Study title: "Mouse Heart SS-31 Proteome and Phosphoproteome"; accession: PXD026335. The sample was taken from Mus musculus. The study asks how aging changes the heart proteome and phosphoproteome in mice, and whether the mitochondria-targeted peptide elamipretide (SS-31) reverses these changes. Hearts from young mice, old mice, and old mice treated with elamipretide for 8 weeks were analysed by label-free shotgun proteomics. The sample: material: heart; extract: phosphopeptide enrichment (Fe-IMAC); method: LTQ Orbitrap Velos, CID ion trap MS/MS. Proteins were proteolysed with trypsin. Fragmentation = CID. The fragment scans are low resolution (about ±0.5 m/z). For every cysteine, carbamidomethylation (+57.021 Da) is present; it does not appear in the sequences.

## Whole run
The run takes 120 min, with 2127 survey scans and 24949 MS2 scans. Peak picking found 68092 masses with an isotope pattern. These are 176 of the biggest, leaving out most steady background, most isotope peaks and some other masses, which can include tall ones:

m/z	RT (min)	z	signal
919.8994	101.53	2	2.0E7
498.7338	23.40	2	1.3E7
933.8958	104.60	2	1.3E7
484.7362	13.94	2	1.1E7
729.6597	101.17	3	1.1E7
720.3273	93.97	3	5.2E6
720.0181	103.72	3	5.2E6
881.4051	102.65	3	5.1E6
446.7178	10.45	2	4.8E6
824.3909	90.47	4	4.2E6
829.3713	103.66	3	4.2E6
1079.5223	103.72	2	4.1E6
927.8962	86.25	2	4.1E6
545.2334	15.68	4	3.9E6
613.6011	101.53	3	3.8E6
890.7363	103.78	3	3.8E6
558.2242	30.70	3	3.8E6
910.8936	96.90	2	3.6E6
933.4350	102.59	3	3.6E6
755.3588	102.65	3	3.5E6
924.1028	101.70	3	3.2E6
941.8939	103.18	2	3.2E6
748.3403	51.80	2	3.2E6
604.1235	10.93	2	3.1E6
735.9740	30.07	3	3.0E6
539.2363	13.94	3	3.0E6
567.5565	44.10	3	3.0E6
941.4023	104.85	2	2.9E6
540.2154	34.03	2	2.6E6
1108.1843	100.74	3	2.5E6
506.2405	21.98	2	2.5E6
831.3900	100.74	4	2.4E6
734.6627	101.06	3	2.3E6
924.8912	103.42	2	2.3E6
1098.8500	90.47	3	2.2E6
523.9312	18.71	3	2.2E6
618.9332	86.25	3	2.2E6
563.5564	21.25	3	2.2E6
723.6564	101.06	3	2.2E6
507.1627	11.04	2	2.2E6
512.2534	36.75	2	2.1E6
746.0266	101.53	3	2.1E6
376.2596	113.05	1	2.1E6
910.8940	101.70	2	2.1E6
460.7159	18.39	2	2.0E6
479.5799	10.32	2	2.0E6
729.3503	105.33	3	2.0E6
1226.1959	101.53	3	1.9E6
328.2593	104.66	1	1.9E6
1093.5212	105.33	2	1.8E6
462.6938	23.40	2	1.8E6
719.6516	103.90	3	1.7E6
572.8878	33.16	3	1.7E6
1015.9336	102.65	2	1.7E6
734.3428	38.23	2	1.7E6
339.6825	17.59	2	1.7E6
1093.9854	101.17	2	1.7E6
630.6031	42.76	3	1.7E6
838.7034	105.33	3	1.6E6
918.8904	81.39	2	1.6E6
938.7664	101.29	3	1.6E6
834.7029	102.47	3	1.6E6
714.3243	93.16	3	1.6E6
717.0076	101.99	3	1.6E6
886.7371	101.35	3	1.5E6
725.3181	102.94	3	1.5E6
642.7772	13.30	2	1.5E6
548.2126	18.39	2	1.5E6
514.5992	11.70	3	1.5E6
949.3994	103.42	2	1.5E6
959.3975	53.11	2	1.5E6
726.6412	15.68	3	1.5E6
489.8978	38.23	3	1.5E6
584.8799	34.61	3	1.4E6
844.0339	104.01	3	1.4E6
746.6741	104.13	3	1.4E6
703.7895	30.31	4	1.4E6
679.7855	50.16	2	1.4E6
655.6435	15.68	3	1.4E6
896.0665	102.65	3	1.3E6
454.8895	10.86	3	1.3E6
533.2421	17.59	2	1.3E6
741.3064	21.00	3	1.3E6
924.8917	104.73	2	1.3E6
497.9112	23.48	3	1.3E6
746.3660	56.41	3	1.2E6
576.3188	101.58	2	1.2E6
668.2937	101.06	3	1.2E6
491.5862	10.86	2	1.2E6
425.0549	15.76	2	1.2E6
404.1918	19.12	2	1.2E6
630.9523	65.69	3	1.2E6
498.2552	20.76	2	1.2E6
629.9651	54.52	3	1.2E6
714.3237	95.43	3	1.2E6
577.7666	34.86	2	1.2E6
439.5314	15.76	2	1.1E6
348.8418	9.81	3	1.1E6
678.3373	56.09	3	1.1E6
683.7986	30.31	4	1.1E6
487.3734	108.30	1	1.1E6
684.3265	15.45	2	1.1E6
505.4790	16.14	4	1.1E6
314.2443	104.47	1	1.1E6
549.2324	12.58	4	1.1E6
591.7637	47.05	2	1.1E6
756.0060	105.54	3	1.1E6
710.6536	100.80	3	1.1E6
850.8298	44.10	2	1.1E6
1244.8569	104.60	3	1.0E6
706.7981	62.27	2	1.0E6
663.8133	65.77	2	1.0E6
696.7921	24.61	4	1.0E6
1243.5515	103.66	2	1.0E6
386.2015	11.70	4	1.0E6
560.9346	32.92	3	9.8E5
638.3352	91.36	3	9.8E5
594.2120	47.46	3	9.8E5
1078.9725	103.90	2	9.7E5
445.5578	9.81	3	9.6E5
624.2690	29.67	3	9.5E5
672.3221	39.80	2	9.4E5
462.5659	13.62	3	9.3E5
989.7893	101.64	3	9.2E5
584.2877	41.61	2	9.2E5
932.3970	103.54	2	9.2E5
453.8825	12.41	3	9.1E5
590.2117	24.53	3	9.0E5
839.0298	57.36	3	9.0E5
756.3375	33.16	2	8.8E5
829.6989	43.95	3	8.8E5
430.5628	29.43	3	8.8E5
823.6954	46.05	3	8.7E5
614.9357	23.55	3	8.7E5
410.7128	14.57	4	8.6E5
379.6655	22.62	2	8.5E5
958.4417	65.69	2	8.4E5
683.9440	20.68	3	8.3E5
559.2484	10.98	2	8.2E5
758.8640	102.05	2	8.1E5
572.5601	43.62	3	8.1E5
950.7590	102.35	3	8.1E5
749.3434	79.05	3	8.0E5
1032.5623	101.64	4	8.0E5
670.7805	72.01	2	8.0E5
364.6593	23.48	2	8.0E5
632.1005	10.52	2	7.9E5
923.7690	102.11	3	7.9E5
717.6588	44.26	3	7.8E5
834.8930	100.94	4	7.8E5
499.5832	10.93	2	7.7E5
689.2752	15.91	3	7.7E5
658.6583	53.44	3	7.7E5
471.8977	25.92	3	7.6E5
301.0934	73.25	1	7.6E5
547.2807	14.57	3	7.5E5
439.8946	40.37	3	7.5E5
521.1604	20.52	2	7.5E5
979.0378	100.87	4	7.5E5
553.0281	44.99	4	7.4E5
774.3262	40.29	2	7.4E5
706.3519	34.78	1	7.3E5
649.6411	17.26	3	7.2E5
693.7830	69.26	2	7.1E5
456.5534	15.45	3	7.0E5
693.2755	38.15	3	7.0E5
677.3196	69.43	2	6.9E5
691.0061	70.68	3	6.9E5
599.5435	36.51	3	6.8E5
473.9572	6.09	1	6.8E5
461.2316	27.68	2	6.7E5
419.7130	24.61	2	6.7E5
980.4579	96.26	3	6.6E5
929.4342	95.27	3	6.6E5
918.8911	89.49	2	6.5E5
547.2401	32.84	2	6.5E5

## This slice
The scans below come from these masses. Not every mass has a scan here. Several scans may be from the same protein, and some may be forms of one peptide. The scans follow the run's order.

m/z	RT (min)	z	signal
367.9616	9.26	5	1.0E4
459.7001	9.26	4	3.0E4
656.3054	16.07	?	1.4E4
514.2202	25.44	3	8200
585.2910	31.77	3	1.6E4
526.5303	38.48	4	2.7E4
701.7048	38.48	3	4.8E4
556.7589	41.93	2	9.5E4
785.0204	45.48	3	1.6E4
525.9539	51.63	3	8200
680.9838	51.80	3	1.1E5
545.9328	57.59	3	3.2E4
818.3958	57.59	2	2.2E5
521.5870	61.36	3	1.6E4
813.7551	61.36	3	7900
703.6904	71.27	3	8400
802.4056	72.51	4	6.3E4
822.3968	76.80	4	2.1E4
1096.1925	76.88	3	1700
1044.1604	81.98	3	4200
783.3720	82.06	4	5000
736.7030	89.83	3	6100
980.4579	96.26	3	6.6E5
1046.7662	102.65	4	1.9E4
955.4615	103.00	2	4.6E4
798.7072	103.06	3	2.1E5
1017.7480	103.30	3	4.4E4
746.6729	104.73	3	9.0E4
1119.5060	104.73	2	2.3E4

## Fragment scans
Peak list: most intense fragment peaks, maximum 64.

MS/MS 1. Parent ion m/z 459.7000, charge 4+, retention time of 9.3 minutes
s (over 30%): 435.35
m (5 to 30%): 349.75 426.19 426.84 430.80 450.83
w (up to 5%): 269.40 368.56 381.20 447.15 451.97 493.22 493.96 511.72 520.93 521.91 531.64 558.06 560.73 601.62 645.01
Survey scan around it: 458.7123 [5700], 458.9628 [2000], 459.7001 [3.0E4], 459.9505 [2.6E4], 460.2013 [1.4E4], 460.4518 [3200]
Peptide call: RSHS[Phospho]SSEASEHRETR
Probability correct: 55%
Competing matches: RSHSS[Phospho]SEASEHRETR (20%); RS[Phospho]HSSSEASEHRETR (15%); RSHSSS[Phospho]EASEHRETR (5%)
From: AHNAK nucleoprotein 2 (Ahnak2, A0A7N9VR94)
Peak assignments (best match): 349.75 = y5++, 426.19 = b7++ or b11+++, 435.35 = precursor-H3PO4++++, 493.22 = y8++, 531.64 = y13+++, 558.06 = y9++, 601.62 = y10++

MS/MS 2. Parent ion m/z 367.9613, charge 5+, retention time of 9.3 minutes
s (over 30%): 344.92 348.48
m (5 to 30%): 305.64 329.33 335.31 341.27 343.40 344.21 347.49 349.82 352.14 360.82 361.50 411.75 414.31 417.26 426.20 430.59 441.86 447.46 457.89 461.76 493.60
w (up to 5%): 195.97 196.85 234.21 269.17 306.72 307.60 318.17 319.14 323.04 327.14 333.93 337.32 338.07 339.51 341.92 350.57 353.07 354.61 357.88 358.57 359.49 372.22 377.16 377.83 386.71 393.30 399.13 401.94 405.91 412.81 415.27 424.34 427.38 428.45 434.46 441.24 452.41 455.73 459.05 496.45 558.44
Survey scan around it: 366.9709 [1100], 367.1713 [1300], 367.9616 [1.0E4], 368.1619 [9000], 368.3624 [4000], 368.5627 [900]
Peptide call: RS[Phospho]HSSSEASEHRETR
Probability correct: 35%
Competing matches: RSHS[Phospho]SSEASEHRETR (35%); RSHSS[Phospho]SEASEHRETR (25%)
From: AHNAK nucleoprotein 2 (Ahnak2, A0A7N9VR94)
Peak assignments (best match): 305.64 = y7+++, 329.33 = y8+++, 348.48 = precursor-H3PO4^5, 349.82 = y5++, 414.31 = y6++, 426.20 = b7++ or b11+++, 457.89 = y7++, 461.76 = b8++

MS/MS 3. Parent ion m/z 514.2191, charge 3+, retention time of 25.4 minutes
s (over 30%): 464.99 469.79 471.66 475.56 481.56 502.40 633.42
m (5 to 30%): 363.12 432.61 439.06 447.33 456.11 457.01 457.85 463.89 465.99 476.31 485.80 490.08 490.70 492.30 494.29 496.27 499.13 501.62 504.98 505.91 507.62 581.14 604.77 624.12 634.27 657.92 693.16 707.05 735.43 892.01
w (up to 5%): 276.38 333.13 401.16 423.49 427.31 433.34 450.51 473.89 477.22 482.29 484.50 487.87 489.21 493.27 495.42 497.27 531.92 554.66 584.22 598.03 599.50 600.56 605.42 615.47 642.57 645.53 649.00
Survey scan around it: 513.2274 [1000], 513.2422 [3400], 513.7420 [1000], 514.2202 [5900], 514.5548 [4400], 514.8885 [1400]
Peptide call: AGFGTKGS[Phospho]SSSMTSR
Probability correct: 45%
Competing matches: AGFGTKGSS[Phospho]SSMTSR (35%); AGFGTKGSSS[Phospho]SMTSR (20%)
From: Desmin (Des, P31001)
Peak assignments (best match): 333.13 = b4+, 363.12 = y3+, 471.66 = y13+++ or b10-H2O++, 475.56 = b11-H3PO4++, 481.56 = precursor-H3PO4+++, 494.29 = y4+, 495.42 = y4+ 13C, 581.14 = y5+, 604.77 = y11++, 633.42 = y12++, 707.05 = y13++, 735.43 = y14++

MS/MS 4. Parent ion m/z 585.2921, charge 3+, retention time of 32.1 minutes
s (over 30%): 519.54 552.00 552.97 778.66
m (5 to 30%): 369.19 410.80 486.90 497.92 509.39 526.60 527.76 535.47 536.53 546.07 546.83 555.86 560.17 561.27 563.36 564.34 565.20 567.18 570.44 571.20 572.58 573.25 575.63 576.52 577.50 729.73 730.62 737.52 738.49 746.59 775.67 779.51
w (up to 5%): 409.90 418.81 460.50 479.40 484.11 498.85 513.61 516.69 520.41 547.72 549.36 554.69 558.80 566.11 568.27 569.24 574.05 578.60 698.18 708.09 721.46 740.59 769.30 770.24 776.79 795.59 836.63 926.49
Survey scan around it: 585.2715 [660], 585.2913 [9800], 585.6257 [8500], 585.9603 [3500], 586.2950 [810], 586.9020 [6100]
Peptide call: TPPPM[Oxidation]APKT[Phospho]PPPTTPK
Probability correct: 85%
Competing matches: another sequence or form (15%)
From: Synaptopodin 2-like protein (Synpo2l, Q8BWB1)
Peak assignments: 519.54 = y14+++, 572.58 = y10++, 729.73 = y13++ or y14-H3PO4++, 737.52 = y7+, 738.49 = y7+ 13C, 778.66 = y14++

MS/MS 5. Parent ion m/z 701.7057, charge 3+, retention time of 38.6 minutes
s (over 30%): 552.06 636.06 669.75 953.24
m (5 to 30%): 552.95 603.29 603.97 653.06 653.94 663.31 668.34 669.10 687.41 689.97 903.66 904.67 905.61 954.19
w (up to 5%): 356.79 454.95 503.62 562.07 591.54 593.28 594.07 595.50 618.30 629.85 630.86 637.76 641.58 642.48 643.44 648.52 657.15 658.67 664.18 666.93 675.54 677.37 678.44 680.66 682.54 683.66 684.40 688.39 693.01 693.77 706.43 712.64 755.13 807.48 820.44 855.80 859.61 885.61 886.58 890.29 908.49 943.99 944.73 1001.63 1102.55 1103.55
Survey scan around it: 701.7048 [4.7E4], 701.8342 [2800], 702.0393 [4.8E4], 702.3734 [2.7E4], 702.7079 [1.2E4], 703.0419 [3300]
Peptide call: TPPPTTPKT[Phospho]PPPVAPKPGSR
Probability correct: 99%
From: Synaptopodin 2-like protein (Synpo2l, Q8BWB1)
Peak assignments: 552.06 = y11++, 595.50 = b6+, 636.06 = y18+++, 668.34 = y19+++, 669.10 = precursor-H3PO4+++, 687.41 = b13-H2O++, 755.13 = y14++, 903.66 = b9-H3PO4+, 904.67 = y17++, 953.24 = y18++, 1102.55 = y11+, 1103.55 = y11+ 13C

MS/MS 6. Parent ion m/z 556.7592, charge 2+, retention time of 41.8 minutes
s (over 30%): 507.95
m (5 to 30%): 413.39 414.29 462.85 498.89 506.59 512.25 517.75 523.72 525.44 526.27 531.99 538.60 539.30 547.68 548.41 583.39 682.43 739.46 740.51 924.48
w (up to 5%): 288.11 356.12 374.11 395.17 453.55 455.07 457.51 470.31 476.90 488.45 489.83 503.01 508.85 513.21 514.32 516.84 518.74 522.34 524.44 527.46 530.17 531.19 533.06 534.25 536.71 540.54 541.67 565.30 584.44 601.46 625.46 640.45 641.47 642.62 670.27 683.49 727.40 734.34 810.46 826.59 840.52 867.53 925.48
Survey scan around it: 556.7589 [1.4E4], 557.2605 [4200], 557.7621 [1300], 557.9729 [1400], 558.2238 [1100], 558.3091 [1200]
Peptide call: TSGGAGGLGS[Phospho]LR
Probability correct: 99%
From: Desmin (Des, P31001)
Peak assignments: 462.85 = y10++, 470.31 = b7-H2O+, 507.95 = precursor-H3PO4++, 512.25 = y4+, 513.21 = y4+ 13C, 547.68 = precursor-H2O++, 583.39 = b8-H2O+, 601.46 = b8+, 625.46 = y5+, 640.45 = b9-H2O+, 641.47 = y7-H3PO4+, 642.62 = y7-H3PO4+ 13C, 682.43 = y6+, 683.49 = y6+ 13C, 727.40 = b10-H3PO4+, 739.46 = y7+, 740.51 = y7+ 13C, 810.46 = y8+, 826.59 = y10-H3PO4+, 840.52 = b11-H3PO4+, 867.53 = y9+, 924.48 = y10+, 925.48 = y10+ 13C

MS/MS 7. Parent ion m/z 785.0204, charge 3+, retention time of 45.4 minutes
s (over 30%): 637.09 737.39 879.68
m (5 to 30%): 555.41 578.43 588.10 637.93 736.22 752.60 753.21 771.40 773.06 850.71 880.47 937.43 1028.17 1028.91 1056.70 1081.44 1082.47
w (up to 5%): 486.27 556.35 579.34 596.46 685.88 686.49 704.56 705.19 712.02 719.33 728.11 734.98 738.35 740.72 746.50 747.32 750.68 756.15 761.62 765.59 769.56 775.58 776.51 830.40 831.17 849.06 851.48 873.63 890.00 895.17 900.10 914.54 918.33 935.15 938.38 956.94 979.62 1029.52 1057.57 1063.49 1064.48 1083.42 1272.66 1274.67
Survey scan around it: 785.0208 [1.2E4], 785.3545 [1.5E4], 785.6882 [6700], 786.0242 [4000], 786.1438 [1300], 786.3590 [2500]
Peptide call: SGPGPAEPGSEDPPLSRS[Phospho]PGPER
Probability correct: 85%
Competing matches: SGPGPAEPGSEDPPLS[Phospho]RSPGPER (5%)
From: Egl nine homolog 1 (Egln1, Q91YE3)
Peak assignments (best match): 555.41 = y5+, 556.35 = y5+ 13C, 578.43 = b7-H2O+, 579.34 = b7-H2O+ 13C, 588.10 = y11-H3PO4++, 596.46 = b7+, 637.09 = y11++, 737.39 = y21+++, 752.60 = precursor-H3PO4+++, 879.68 = y16++, 1028.17 = y19++, 1063.49 = b12-H2O+, 1064.48 = b12-H2O+ 13C, 1081.44 = b12+, 1082.47 = b12+ 13C, 1272.66 = y11+

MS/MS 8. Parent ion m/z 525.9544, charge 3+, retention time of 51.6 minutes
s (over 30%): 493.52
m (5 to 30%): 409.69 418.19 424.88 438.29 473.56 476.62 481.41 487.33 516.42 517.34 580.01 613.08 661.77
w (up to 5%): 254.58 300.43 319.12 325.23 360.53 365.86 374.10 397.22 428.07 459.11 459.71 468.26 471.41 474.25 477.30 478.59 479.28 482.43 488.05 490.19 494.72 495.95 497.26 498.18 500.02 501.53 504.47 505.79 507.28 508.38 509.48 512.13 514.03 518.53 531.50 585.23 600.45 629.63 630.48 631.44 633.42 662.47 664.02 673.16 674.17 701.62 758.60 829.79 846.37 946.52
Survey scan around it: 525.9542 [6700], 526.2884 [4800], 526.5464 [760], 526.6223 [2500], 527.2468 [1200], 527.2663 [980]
Peptide call: RPS[Phospho]RGLAGAIVVSGR
Probability correct: 99%
From: Pleckstrin homology-like domain family B member 1 (Phldb1, Q6PDH0)
Peak assignments: 409.69 = b7++, 418.19 = y4+, 424.88 = b9-H3PO4++, 438.29 = b8++, 479.28 = b4-H3PO4+, 481.41 = b10-H3PO4++, 493.52 = precursor-H3PO4+++, 517.34 = y5+, 518.53 = y5+ 13C, 580.01 = b11++, 613.08 = y13-H3PO4++, 630.48 = y6+, 631.44 = y6+ 13C, 673.16 = b13++, 758.60 = y8+

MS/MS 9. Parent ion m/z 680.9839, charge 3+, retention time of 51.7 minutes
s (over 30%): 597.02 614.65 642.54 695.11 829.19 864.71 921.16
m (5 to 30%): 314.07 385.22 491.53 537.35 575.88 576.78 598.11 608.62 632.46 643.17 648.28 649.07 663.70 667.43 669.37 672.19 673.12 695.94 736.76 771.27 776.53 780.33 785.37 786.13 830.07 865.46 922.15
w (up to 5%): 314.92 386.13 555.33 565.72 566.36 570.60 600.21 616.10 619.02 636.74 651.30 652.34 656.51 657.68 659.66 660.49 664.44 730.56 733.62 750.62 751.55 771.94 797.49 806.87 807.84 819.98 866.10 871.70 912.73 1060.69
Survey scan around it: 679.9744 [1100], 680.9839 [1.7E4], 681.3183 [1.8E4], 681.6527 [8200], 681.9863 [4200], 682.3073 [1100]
Peptide call: AELAST[Phospho]PVPNPDHQESLR
Probability correct: 95%
From: Synaptopodin 2-like protein (Synpo2l, Q8BWB1)
Peak assignments: 314.07 = b3+, 385.22 = b4+, 386.13 = b4+ 13C, 491.53 = y8++ or y13-H3PO4+++, 555.33 = b6-H3PO4+, 597.02 = y10++, 608.62 = y16-H2O+++ or y16-NH3+++, 614.65 = y16+++, 632.46 = y5+, 652.34 = b7-H3PO4+, 656.51 = b13-H3PO4++, 695.11 = y12++, 829.19 = y14++, 864.71 = y15++, 921.16 = y16++

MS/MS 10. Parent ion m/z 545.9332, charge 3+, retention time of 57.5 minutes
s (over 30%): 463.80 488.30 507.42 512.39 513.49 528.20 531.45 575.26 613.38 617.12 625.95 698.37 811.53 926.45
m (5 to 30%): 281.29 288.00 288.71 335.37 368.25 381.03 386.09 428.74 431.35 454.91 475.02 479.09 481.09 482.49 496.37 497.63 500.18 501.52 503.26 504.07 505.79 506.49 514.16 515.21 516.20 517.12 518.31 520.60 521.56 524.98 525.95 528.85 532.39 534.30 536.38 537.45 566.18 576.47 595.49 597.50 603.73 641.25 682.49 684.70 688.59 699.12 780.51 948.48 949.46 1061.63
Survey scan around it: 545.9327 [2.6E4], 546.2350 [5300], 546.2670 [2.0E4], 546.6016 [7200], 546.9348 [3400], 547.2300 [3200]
Peptide call: AGGSLGAVS[Phospho]PALSGGQAR
Probability correct: 99%
From: Ras-related protein Rab-12 (Rab12, P35283)
Peak assignments: 368.25 = b5-H2O+, 386.09 = b5+, 428.74 = y9++, 431.35 = y4+, 475.02 = b11++, 482.49 = b12-H3PO4++, 488.30 = y5+, 496.37 = b7-H2O+, 512.39 = y10++, 513.49 = precursor-H3PO4+++, 514.16 = b7+, 515.21 = b7+ 13C, 531.45 = b12++, 575.26 = y6+, 597.50 = y12++, 613.38 = b8+, 625.95 = y13++, 682.49 = y14++ or b17-H3PO4++, 948.48 = b11+, 949.46 = b11+ 13C, 1061.63 = b12+

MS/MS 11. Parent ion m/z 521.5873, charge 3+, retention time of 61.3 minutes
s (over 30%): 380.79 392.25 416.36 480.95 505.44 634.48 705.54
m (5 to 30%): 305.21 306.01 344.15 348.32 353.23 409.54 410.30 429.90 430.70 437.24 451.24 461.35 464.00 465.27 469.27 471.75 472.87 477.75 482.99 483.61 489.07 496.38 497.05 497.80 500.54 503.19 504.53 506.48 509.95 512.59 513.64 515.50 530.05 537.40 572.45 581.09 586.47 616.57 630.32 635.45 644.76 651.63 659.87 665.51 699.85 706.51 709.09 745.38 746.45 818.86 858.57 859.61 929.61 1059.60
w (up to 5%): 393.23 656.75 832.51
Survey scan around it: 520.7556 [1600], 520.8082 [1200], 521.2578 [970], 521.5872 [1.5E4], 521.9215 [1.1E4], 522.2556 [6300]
Peptide call: KTGS[Phospho]YGALAEISASK
Probability correct: 75%
Competing matches: KT[Phospho]GSYGALAEISASK (25%)
From: Protein phosphatase 1 regulatory subunit 12A (Ppp1r12a, Q9DBR7)
Peak assignments (best match): 305.21 = y3+, 353.23 = y7++, 380.79 = b8-H3PO4++, 392.25 = y4+, 393.23 = y4+ 13C, 416.36 = b9-H3PO4++, 429.90 = b8++, 437.24 = b4-NH3+, 480.95 = b10-H3PO4++, 489.07 = precursor-H3PO4+++, 505.44 = y5+, 506.48 = y5+ 13C, 530.05 = b10++, 537.40 = b11-H3PO4++, 581.09 = b12-H3PO4++, 586.47 = b11++, 616.57 = b13-H3PO4++, 634.48 = y6+, 635.45 = y6+ 13C, 659.87 = b14-H3PO4++, 665.51 = b13++, 705.54 = y7+, 706.51 = y7+ 13C, 709.09 = b14++ or y14-H2O++, 745.38 = b7+, 746.45 = b7+ 13C, 858.57 = b8+, 859.61 = b8+ 13C, 929.61 = b9+ or y10-NH3+

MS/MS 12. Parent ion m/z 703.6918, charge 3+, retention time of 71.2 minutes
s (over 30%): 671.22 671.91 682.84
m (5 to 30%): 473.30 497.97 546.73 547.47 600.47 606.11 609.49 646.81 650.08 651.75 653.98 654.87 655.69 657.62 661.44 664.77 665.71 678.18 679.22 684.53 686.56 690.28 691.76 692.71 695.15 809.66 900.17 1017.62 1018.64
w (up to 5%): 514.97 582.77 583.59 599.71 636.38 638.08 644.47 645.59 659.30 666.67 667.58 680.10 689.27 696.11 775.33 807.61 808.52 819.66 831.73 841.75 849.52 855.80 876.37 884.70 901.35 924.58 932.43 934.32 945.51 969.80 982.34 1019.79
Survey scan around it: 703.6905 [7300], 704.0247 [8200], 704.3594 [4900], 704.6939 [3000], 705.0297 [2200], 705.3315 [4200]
Peptide call: RSS[Phospho]QGVLHM[Oxidation]PLYTSPIVK
Probability correct: 55%
Competing matches: RS[Phospho]SQGVLHM[Oxidation]PLYTSPIVK (40%)
From: Hormone-sensitive lipase (Lipe, P54310)
Peak assignments (best match): 473.30 = b8++, 497.97 = b9-H3PO4++, 546.73 = b9++ or b10-H3PO4++, 644.47 = y6+, 671.22 = precursor-H3PO4+++, 684.53 = b12-H3PO4++, 695.15 = b6+, 696.11 = b6+ 13C, 808.52 = b7+, 945.51 = b8+, 1017.62 = y9+, 1018.64 = y9+ 13C

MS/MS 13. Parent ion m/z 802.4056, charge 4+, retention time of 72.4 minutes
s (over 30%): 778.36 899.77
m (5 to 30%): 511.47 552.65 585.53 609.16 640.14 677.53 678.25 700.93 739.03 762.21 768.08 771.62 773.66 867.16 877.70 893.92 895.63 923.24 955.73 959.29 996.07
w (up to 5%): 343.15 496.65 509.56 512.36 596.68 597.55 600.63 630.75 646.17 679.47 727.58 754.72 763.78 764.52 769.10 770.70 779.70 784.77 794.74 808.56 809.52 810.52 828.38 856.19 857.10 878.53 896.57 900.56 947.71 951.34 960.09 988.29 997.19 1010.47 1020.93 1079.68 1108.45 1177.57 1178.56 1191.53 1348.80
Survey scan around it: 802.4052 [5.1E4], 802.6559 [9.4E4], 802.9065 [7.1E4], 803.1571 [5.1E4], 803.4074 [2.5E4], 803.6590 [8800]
Peptide call: RRGPARPSLPGAPPDEVYLS[Phospho]DSPAEPAPVK
Probability correct: 65%
Competing matches: RRGPARPSLPGAPPDEVYLSDS[Phospho]PAEPAPVK (30%)
From: Synaptopodin 2-like protein (Synpo2l, Q8BWB1)
Peak assignments (best match): 511.47 = y5+, 512.36 = y5+ 13C, 552.65 = b16+++, 585.53 = b17+++, 609.16 = b12++, 640.14 = b18+++ or y6+, 677.53 = b6-NH3+ or b19+++, 739.03 = b21-H3PO4+++, 768.08 = b22-H3PO4+++ or y14-H2O++, 773.66 = b7-H2O+, 778.36 = precursor-H3PO4++++, 808.56 = y8+, 867.16 = b25-H3PO4+++, 877.70 = b17++, 895.63 = y9+, 896.57 = y9+ 13C, 955.73 = b27+++, 959.29 = b18++, 996.07 = y18++, 1010.47 = y10+, 1079.68 = y11-H3PO4+, 1177.57 = y11+, 1178.56 = y11+ 13C

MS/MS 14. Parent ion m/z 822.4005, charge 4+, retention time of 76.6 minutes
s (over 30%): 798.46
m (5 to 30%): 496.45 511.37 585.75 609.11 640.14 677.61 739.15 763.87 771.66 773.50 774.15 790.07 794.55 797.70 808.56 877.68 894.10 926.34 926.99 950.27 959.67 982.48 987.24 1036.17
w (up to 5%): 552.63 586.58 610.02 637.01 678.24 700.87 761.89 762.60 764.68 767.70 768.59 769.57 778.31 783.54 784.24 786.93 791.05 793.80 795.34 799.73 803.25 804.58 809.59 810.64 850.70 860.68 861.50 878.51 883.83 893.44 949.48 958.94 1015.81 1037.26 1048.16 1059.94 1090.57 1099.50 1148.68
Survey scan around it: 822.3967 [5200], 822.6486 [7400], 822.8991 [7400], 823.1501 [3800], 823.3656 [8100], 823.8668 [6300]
Peptide call: RRGPARPSLPGAPPDEVYLS[Phospho]DS[Phospho]PAEPAPVK
Probability correct: 95%
From: Synaptopodin 2-like protein (Synpo2l, Q8BWB1)
Peak assignments: 511.37 = y5+, 609.11 = b12++, 640.14 = b18+++ or y6+, 771.66 = b21+++, 794.55 = b22-H3PO4+++, 808.56 = y8+, 809.59 = y8+ 13C, 926.34 = b25+++, 987.24 = y18-H3PO4++ or y17++, 1036.17 = y18++

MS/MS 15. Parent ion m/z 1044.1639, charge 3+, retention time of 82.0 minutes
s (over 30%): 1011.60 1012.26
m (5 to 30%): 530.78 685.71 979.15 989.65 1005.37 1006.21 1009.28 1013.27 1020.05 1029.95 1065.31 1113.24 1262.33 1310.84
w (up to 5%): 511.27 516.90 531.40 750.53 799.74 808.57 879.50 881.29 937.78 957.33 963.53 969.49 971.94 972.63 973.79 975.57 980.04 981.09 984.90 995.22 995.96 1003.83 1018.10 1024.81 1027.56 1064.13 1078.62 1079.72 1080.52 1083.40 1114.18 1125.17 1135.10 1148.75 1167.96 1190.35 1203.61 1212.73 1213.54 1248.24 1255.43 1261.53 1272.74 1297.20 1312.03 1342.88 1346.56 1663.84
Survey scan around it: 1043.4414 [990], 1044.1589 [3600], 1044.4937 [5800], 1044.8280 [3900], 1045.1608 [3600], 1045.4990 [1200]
Peptide call: RGPARPSLPGAPPDEVYLS[Phospho]DS[Phospho]PAEPAPVK
Probability correct: 85%
Competing matches: RGPARPSLPGAPPDEVY[Phospho]LSDS[Phospho]PAEPAPVK (5%)
From: Synaptopodin 2-like protein (Synpo2l, Q8BWB1)
Peak assignments (best match): 511.27 = y5+, 530.78 = b11++, 937.78 = b18++, 971.94 = b19-H3PO4++, 989.65 = b10+, 1011.60 = precursor-H3PO4+++, 1029.95 = b20-H3PO4++, 1078.62 = b20++, 1113.24 = b21-H3PO4++, 1248.24 = y24-H3PO4++, 1261.53 = b24-H3PO4++, 1272.74 = y12-H3PO4+, 1297.20 = y24++, 1663.84 = y15-H3PO4+

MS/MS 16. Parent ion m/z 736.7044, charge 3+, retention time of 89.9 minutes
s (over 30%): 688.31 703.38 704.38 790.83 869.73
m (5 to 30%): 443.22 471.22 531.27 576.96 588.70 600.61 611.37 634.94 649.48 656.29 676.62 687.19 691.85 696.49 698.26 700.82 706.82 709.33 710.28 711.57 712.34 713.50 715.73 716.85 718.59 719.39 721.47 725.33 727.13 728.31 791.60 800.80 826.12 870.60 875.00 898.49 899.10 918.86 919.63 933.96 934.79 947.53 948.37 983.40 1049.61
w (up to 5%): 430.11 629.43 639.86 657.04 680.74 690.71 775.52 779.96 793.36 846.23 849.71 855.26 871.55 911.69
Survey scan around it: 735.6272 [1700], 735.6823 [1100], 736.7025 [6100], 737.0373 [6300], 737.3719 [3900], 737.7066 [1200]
Peptide call: S[Phospho]FGVSAPGKPSLEASLEVGAPK
Probability correct: 90%
Competing matches: SFGVS[Phospho]APGKPSLEASLEVGAPK (5%)
From: AHNAK nucleoprotein 2 (Ahnak2, A0A7N9VR94)
Peak assignments (best match): 471.22 = b4+ or y5+, 531.27 = b6-H3PO4+, 629.43 = b6+, 649.48 = y13++, 698.26 = a7+, 704.38 = precursor-H3PO4+++, 790.83 = y16++, 826.12 = y17++, 869.73 = y18++ or b17++, 898.49 = b19-H3PO4++, 918.86 = b18++ or y19++, 933.96 = b20-H3PO4++, 947.53 = b19++ or y20++

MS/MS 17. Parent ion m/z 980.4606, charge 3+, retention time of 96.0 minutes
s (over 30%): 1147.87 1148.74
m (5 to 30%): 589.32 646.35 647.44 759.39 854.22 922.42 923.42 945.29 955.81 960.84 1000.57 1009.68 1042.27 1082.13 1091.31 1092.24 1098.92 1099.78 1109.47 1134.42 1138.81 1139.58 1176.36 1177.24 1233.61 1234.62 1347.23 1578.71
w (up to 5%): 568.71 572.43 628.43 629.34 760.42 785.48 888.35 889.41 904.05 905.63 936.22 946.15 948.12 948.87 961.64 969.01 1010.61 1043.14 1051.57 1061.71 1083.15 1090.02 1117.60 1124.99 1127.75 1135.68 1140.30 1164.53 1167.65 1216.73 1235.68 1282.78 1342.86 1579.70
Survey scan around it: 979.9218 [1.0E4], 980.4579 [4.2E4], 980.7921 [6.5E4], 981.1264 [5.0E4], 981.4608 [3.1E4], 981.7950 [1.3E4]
Peptide call: RT[Phospho]PSLLEQEVKPSTELEYLGPDEND
Probability correct: 50%
Competing matches: RTPS[Phospho]LLEQEVKPSTELEYLGPDEND (40%)
From: Solute carrier family 2, facilitated glucose transporter member 4 (Slc2a4, P14142)
Peak assignments (best match): 589.32 = y5+, 646.35 = y6+, 647.44 = y6+ 13C, 759.39 = y7+, 760.42 = y7+ 13C, 922.42 = y8+, 923.42 = y8+ 13C, 960.84 = b17-H3PO4++, 1009.68 = b17++, 1042.27 = b18-H3PO4++, 1051.57 = y9+, 1091.31 = b18++, 1098.92 = b19-H3PO4++, 1117.60 = b9-NH3+, 1135.68 = b10-H3PO4+, 1138.81 = b19-H2O++, 1147.87 = b19++, 1164.53 = y10+, 1176.36 = b20++, 1233.61 = b10+, 1234.62 = b10+ 13C, 1578.71 = y14+, 1579.70 = y14+ 13C

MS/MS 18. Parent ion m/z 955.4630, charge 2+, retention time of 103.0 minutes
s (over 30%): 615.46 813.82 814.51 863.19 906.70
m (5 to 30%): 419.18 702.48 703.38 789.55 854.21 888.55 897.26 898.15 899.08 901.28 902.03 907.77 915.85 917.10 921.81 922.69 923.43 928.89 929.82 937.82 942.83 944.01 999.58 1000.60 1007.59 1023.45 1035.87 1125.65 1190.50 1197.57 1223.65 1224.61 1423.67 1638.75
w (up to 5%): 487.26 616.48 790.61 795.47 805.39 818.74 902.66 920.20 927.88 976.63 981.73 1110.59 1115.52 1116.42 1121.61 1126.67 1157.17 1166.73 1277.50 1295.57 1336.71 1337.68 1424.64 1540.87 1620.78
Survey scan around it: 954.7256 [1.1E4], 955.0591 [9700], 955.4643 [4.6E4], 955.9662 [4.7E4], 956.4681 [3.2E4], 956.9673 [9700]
Peptide call: GGAPGFSLGS[Phospho]PLSSPVFPR
Probability correct: 99%
From: Desmin (Des, P31001)
Peak assignments: 419.18 = y3+, 487.26 = b6+, 615.46 = y5+, 616.48 = y5+ 13C, 702.48 = y6+, 703.38 = y6+ 13C, 789.55 = y7+, 790.61 = y7+ 13C, 814.51 = y15++, 854.21 = y16-H2O++, 863.19 = y16++, 902.66 = y8+, 906.70 = precursor-H3PO4++, 981.73 = y9-H2O+, 999.58 = y9+, 1000.60 = y9+ 13C, 1023.45 = b12-H3PO4+, 1110.59 = b13-H3PO4+, 1121.61 = b12+, 1125.65 = y11-H3PO4+, 1126.67 = y11-H3PO4+ 13C, 1166.73 = y10+, 1190.50 = b13-H2O+, 1197.57 = b14-H3PO4+, 1223.65 = y11+, 1224.61 = y11+ 13C, 1295.57 = b14+, 1336.71 = y12+, 1337.68 = y12+ 13C, 1423.67 = y13+, 1424.64 = y13+ 13C, 1540.87 = b17-H3PO4+, 1620.78 = b17-H2O+, 1638.75 = b17+

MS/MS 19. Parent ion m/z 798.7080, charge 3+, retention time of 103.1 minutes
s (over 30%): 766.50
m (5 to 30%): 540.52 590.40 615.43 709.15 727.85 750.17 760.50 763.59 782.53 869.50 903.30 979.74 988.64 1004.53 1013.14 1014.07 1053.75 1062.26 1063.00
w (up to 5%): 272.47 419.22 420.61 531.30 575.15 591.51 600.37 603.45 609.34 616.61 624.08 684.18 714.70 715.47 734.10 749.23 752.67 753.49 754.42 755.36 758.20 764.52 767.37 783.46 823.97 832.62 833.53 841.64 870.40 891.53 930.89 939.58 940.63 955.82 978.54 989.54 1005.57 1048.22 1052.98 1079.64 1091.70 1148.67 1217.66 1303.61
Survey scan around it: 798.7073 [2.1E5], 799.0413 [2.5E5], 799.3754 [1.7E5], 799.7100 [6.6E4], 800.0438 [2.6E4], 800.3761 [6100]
Peptide call: RTFGGAPGFSLGS[Phospho]PLSS[Phospho]PVFPR
Probability correct: 98%
From: Desmin (Des, P31001)
Peak assignments: 419.22 = y3+, 540.52 = y9++, 590.40 = b6+, 591.51 = b6+ 13C, 603.45 = y11-H3PO4++, 609.34 = b13-H3PO4++, 615.43 = y5+, 616.61 = y5+ 13C, 709.15 = y12++, 714.70 = b15-H3PO4++, 752.67 = y13++, 763.59 = b15++, 766.50 = precursor-H3PO4+++, 782.53 = y6+, 783.46 = y6+ 13C, 841.64 = b17-H3PO4++, 869.50 = y7+, 870.40 = y7+ 13C, 891.53 = b9+, 903.30 = y16++, 978.54 = b10+, 988.64 = b19++, 1013.14 = b20-H3PO4++, 1062.26 = b20++, 1079.64 = y9+, 1091.70 = b11+, 1217.66 = b13-H3PO4+, 1303.61 = y11+

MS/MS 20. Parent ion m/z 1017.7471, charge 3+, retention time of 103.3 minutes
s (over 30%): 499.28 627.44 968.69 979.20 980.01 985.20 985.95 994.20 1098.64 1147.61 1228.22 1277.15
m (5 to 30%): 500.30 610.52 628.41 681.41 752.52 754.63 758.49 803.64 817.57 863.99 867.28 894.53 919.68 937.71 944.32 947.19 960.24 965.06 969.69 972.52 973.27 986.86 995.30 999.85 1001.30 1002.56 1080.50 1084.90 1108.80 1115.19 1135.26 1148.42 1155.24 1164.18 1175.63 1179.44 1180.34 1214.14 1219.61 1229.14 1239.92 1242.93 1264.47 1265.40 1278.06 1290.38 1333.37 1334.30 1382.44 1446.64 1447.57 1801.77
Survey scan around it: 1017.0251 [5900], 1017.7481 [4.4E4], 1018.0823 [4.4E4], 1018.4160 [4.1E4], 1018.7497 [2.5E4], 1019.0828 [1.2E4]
Peptide call: AGGAES[Phospho]GPEEDALS[Phospho]LGAEACNFMQPLGGR
Probability correct: 90%
From: Synaptopodin 2-like protein (Synpo2l, Q8BWB1)
Peak assignments: 499.28 = y5+, 500.30 = y5+ 13C, 627.44 = y6+, 628.41 = y6+ 13C, 752.52 = b16-H3PO4++, 754.63 = y14++, 758.49 = y7+, 867.28 = b10-H3PO4+, 894.53 = y16++, 937.71 = y18-H3PO4++, 985.20 = precursor-H3PO4+++, 1002.56 = y9-NH3+, 1080.50 = b11+, 1098.64 = b22-H3PO4++, 1108.80 = y20++, 1147.61 = b22++, 1164.18 = b23-H3PO4++ or y21-H2O++, 1179.44 = y10+, 1180.34 = y10+ 13C, 1228.22 = b24-H3PO4++, 1264.47 = b13+, 1265.40 = b13+ 13C, 1277.15 = b24++, 1382.44 = b26++, 1446.64 = b15-H3PO4+, 1801.77 = b18+

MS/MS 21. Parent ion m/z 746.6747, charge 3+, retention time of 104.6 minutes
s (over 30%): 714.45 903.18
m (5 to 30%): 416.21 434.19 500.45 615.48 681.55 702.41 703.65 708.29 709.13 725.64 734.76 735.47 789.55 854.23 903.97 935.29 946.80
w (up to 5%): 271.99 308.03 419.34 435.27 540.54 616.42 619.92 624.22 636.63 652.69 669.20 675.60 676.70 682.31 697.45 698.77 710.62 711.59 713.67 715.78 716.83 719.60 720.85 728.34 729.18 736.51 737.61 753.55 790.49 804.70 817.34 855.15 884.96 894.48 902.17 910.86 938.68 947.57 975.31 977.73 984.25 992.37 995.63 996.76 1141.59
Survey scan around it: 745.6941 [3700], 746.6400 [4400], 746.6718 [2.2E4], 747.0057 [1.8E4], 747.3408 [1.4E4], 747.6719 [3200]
Peptide call: TFGGAPGFS[Phospho]LGS[Phospho]PLSSPVFPR
Probability correct: 45%
Competing matches: TFGGAPGFSLGS[Phospho]PLS[Phospho]SPVFPR (40%); TFGGAPGFSLGS[Phospho]PLSS[Phospho]PVFPR (10%)
From: Desmin (Des, P31001)
Peak assignments (best match): 419.34 = y3+, 434.19 = b5+, 435.27 = b5+ 13C, 500.45 = y9++ or y4-H2O+, 615.48 = y5+, 616.42 = y5+ 13C, 702.41 = y6+, 714.45 = precursor-H3PO4+++, 725.64 = b14++, 735.47 = b8+, 736.51 = b8+ 13C, 789.55 = y7+, 790.49 = y7+ 13C, 854.23 = y16-H3PO4++ or y15++, 903.18 = y16++, 938.68 = y17++, 946.80 = y19-H3PO4++, 995.63 = y19++, 1141.59 = b12-H3PO4+

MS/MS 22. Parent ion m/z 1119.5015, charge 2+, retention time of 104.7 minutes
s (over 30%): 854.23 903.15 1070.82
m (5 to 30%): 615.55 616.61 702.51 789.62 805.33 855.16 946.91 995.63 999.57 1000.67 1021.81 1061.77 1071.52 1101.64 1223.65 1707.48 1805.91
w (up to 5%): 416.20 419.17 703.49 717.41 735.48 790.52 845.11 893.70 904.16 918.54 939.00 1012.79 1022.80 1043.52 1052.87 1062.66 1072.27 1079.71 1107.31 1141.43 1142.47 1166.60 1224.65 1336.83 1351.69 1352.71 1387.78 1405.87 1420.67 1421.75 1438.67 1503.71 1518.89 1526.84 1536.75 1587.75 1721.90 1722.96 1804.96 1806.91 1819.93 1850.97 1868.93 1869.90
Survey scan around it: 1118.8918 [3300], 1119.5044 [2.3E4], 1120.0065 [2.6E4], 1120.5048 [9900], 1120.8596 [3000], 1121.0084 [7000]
Relative to scan 19, the neutral mass is about 156.11 Da lighter. The peaks in common include scan 19's y3+, y5+ and y16++. Moved by the same mass: scan 19's b9+ to 735.48 (b8+ here).
Peptide call: TFGGAPGFS[Phospho]LGS[Phospho]PLSSPVFPR
Probability correct: 85%
Competing matches: TFGGAPGFS[Phospho]LGSPLS[Phospho]SPVFPR (10%)
From: Desmin (Des, P31001)
Peak assignments (best match): 416.20 = b5-H2O+, 419.17 = y3+, 615.55 = y5+, 616.61 = y5+ 13C, 702.51 = y6+, 717.41 = b8-H2O+, 735.48 = b8+, 789.62 = y7+, 790.52 = y7+ 13C, 805.33 = y15-H3PO4++, 854.23 = y16-H3PO4++ or y15++, 903.15 = y16++, 995.63 = y19++, 999.57 = y9+, 1000.67 = y9+ 13C, 1070.82 = precursor-H3PO4++, 1141.43 = b12-H3PO4+, 1142.47 = b12-H3PO4+ 13C, 1166.60 = y10+, 1223.65 = y11+, 1224.65 = y11+ 13C, 1336.83 = y12+, 1351.69 = b14-H3PO4+, 1352.71 = b14-H3PO4+ 13C, 1405.87 = y13-H3PO4+, 1421.75 = a14+, 1438.67 = b15-H3PO4+, 1503.71 = y13+, 1536.75 = b15+, 1721.90 = b18-H3PO4+, 1722.96 = b18-H3PO4+ 13C, 1804.96 = y16+, 1819.93 = b18+, 1868.93 = b19-H3PO4+, 1869.90 = b19-H3PO4+ 13C

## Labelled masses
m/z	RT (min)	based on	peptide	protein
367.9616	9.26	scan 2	RS[Phospho]HSSSEASEHRETR (site uncertain)	Ahnak2
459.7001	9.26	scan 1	RSHS[Phospho]SSEASEHRETR (site uncertain)	Ahnak2
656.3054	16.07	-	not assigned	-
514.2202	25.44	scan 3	AGFGTKGS[Phospho]SSSMTSR (site uncertain)	Des
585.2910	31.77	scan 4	TPPPM[Oxidation]APKT[Phospho]PPPTTPK	Synpo2l
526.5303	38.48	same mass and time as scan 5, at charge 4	TPPPTTPKT[Phospho]PPPVAPKPGSR	Synpo2l
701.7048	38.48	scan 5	TPPPTTPKT[Phospho]PPPVAPKPGSR	Synpo2l
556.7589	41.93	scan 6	TSGGAGGLGS[Phospho]LR	Des
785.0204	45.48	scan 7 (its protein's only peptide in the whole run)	SGPGPAEPGSEDPPLSRS[Phospho]PGPER (site uncertain)	Egln1 (rests on one peptide)
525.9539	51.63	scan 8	RPS[Phospho]RGLAGAIVVSGR	Phldb1
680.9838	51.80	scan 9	AELAST[Phospho]PVPNPDHQESLR	Synpo2l
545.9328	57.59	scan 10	AGGSLGAVS[Phospho]PALSGGQAR	Rab12
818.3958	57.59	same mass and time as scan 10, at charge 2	AGGSLGAVS[Phospho]PALSGGQAR	Rab12
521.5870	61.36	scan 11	KTGS[Phospho]YGALAEISASK (site uncertain)	Ppp1r12a
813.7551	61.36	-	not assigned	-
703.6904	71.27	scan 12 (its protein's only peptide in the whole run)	RSS[Phospho]QGVLHM[Oxidation]PLYTSPIVK (site uncertain)	Lipe (rests on one peptide)
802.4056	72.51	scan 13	RRGPARPSLPGAPPDEVYLS[Phospho]DSPAEPAPVK (site uncertain)	Synpo2l
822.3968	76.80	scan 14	RRGPARPSLPGAPPDEVYLS[Phospho]DS[Phospho]PAEPAPVK	Synpo2l
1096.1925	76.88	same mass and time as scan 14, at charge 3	RRGPARPSLPGAPPDEVYLS[Phospho]DS[Phospho]PAEPAPVK	Synpo2l
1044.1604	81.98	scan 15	RGPARPSLPGAPPDEVYLS[Phospho]DS[Phospho]PAEPAPVK (site uncertain)	Synpo2l
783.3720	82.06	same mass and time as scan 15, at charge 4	RGPARPSLPGAPPDEVYLS[Phospho]DS[Phospho]PAEPAPVK (site uncertain)	Synpo2l
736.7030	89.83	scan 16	S[Phospho]FGVSAPGKPSLEASLEVGAPK (site uncertain)	Ahnak2
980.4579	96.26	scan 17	RT[Phospho]PSLLEQEVKPSTELEYLGPDEND (site uncertain)	Slc2a4
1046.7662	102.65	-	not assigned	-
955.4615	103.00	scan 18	GGAPGFSLGS[Phospho]PLSSPVFPR	Des
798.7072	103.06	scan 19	RTFGGAPGFSLGS[Phospho]PLSS[Phospho]PVFPR	Des
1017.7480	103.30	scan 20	AGGAES[Phospho]GPEEDALS[Phospho]LGAEACNFMQPLGGR	Synpo2l
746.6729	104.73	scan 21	TFGGAPGFS[Phospho]LGS[Phospho]PLSSPVFPR (site uncertain)	Des
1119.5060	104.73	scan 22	TFGGAPGFS[Phospho]LGS[Phospho]PLSSPVFPR (site uncertain)	Des

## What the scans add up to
- Scans 1, 2 and 16: 2 peptides of AHNAK nucleoprotein 2 (Ahnak2, A0A7N9VR94). These scans cover residues 269-283 and 503-524 of its 3501 residues.
- Scans 3, 6, 18, 19, 21 and 22: 5 peptides of Desmin (Des, P31001). These scans cover residues 16-52 and 59-70 of its 469 residues.
- Scans 4, 5, 9, 13, 14, 15 and 20: 6 peptides of Synaptopodin 2-like protein (Synpo2l, Q8BWB1). These scans cover residues 156-185, 662-690, 702-729 and 921-938 of its 975 residues.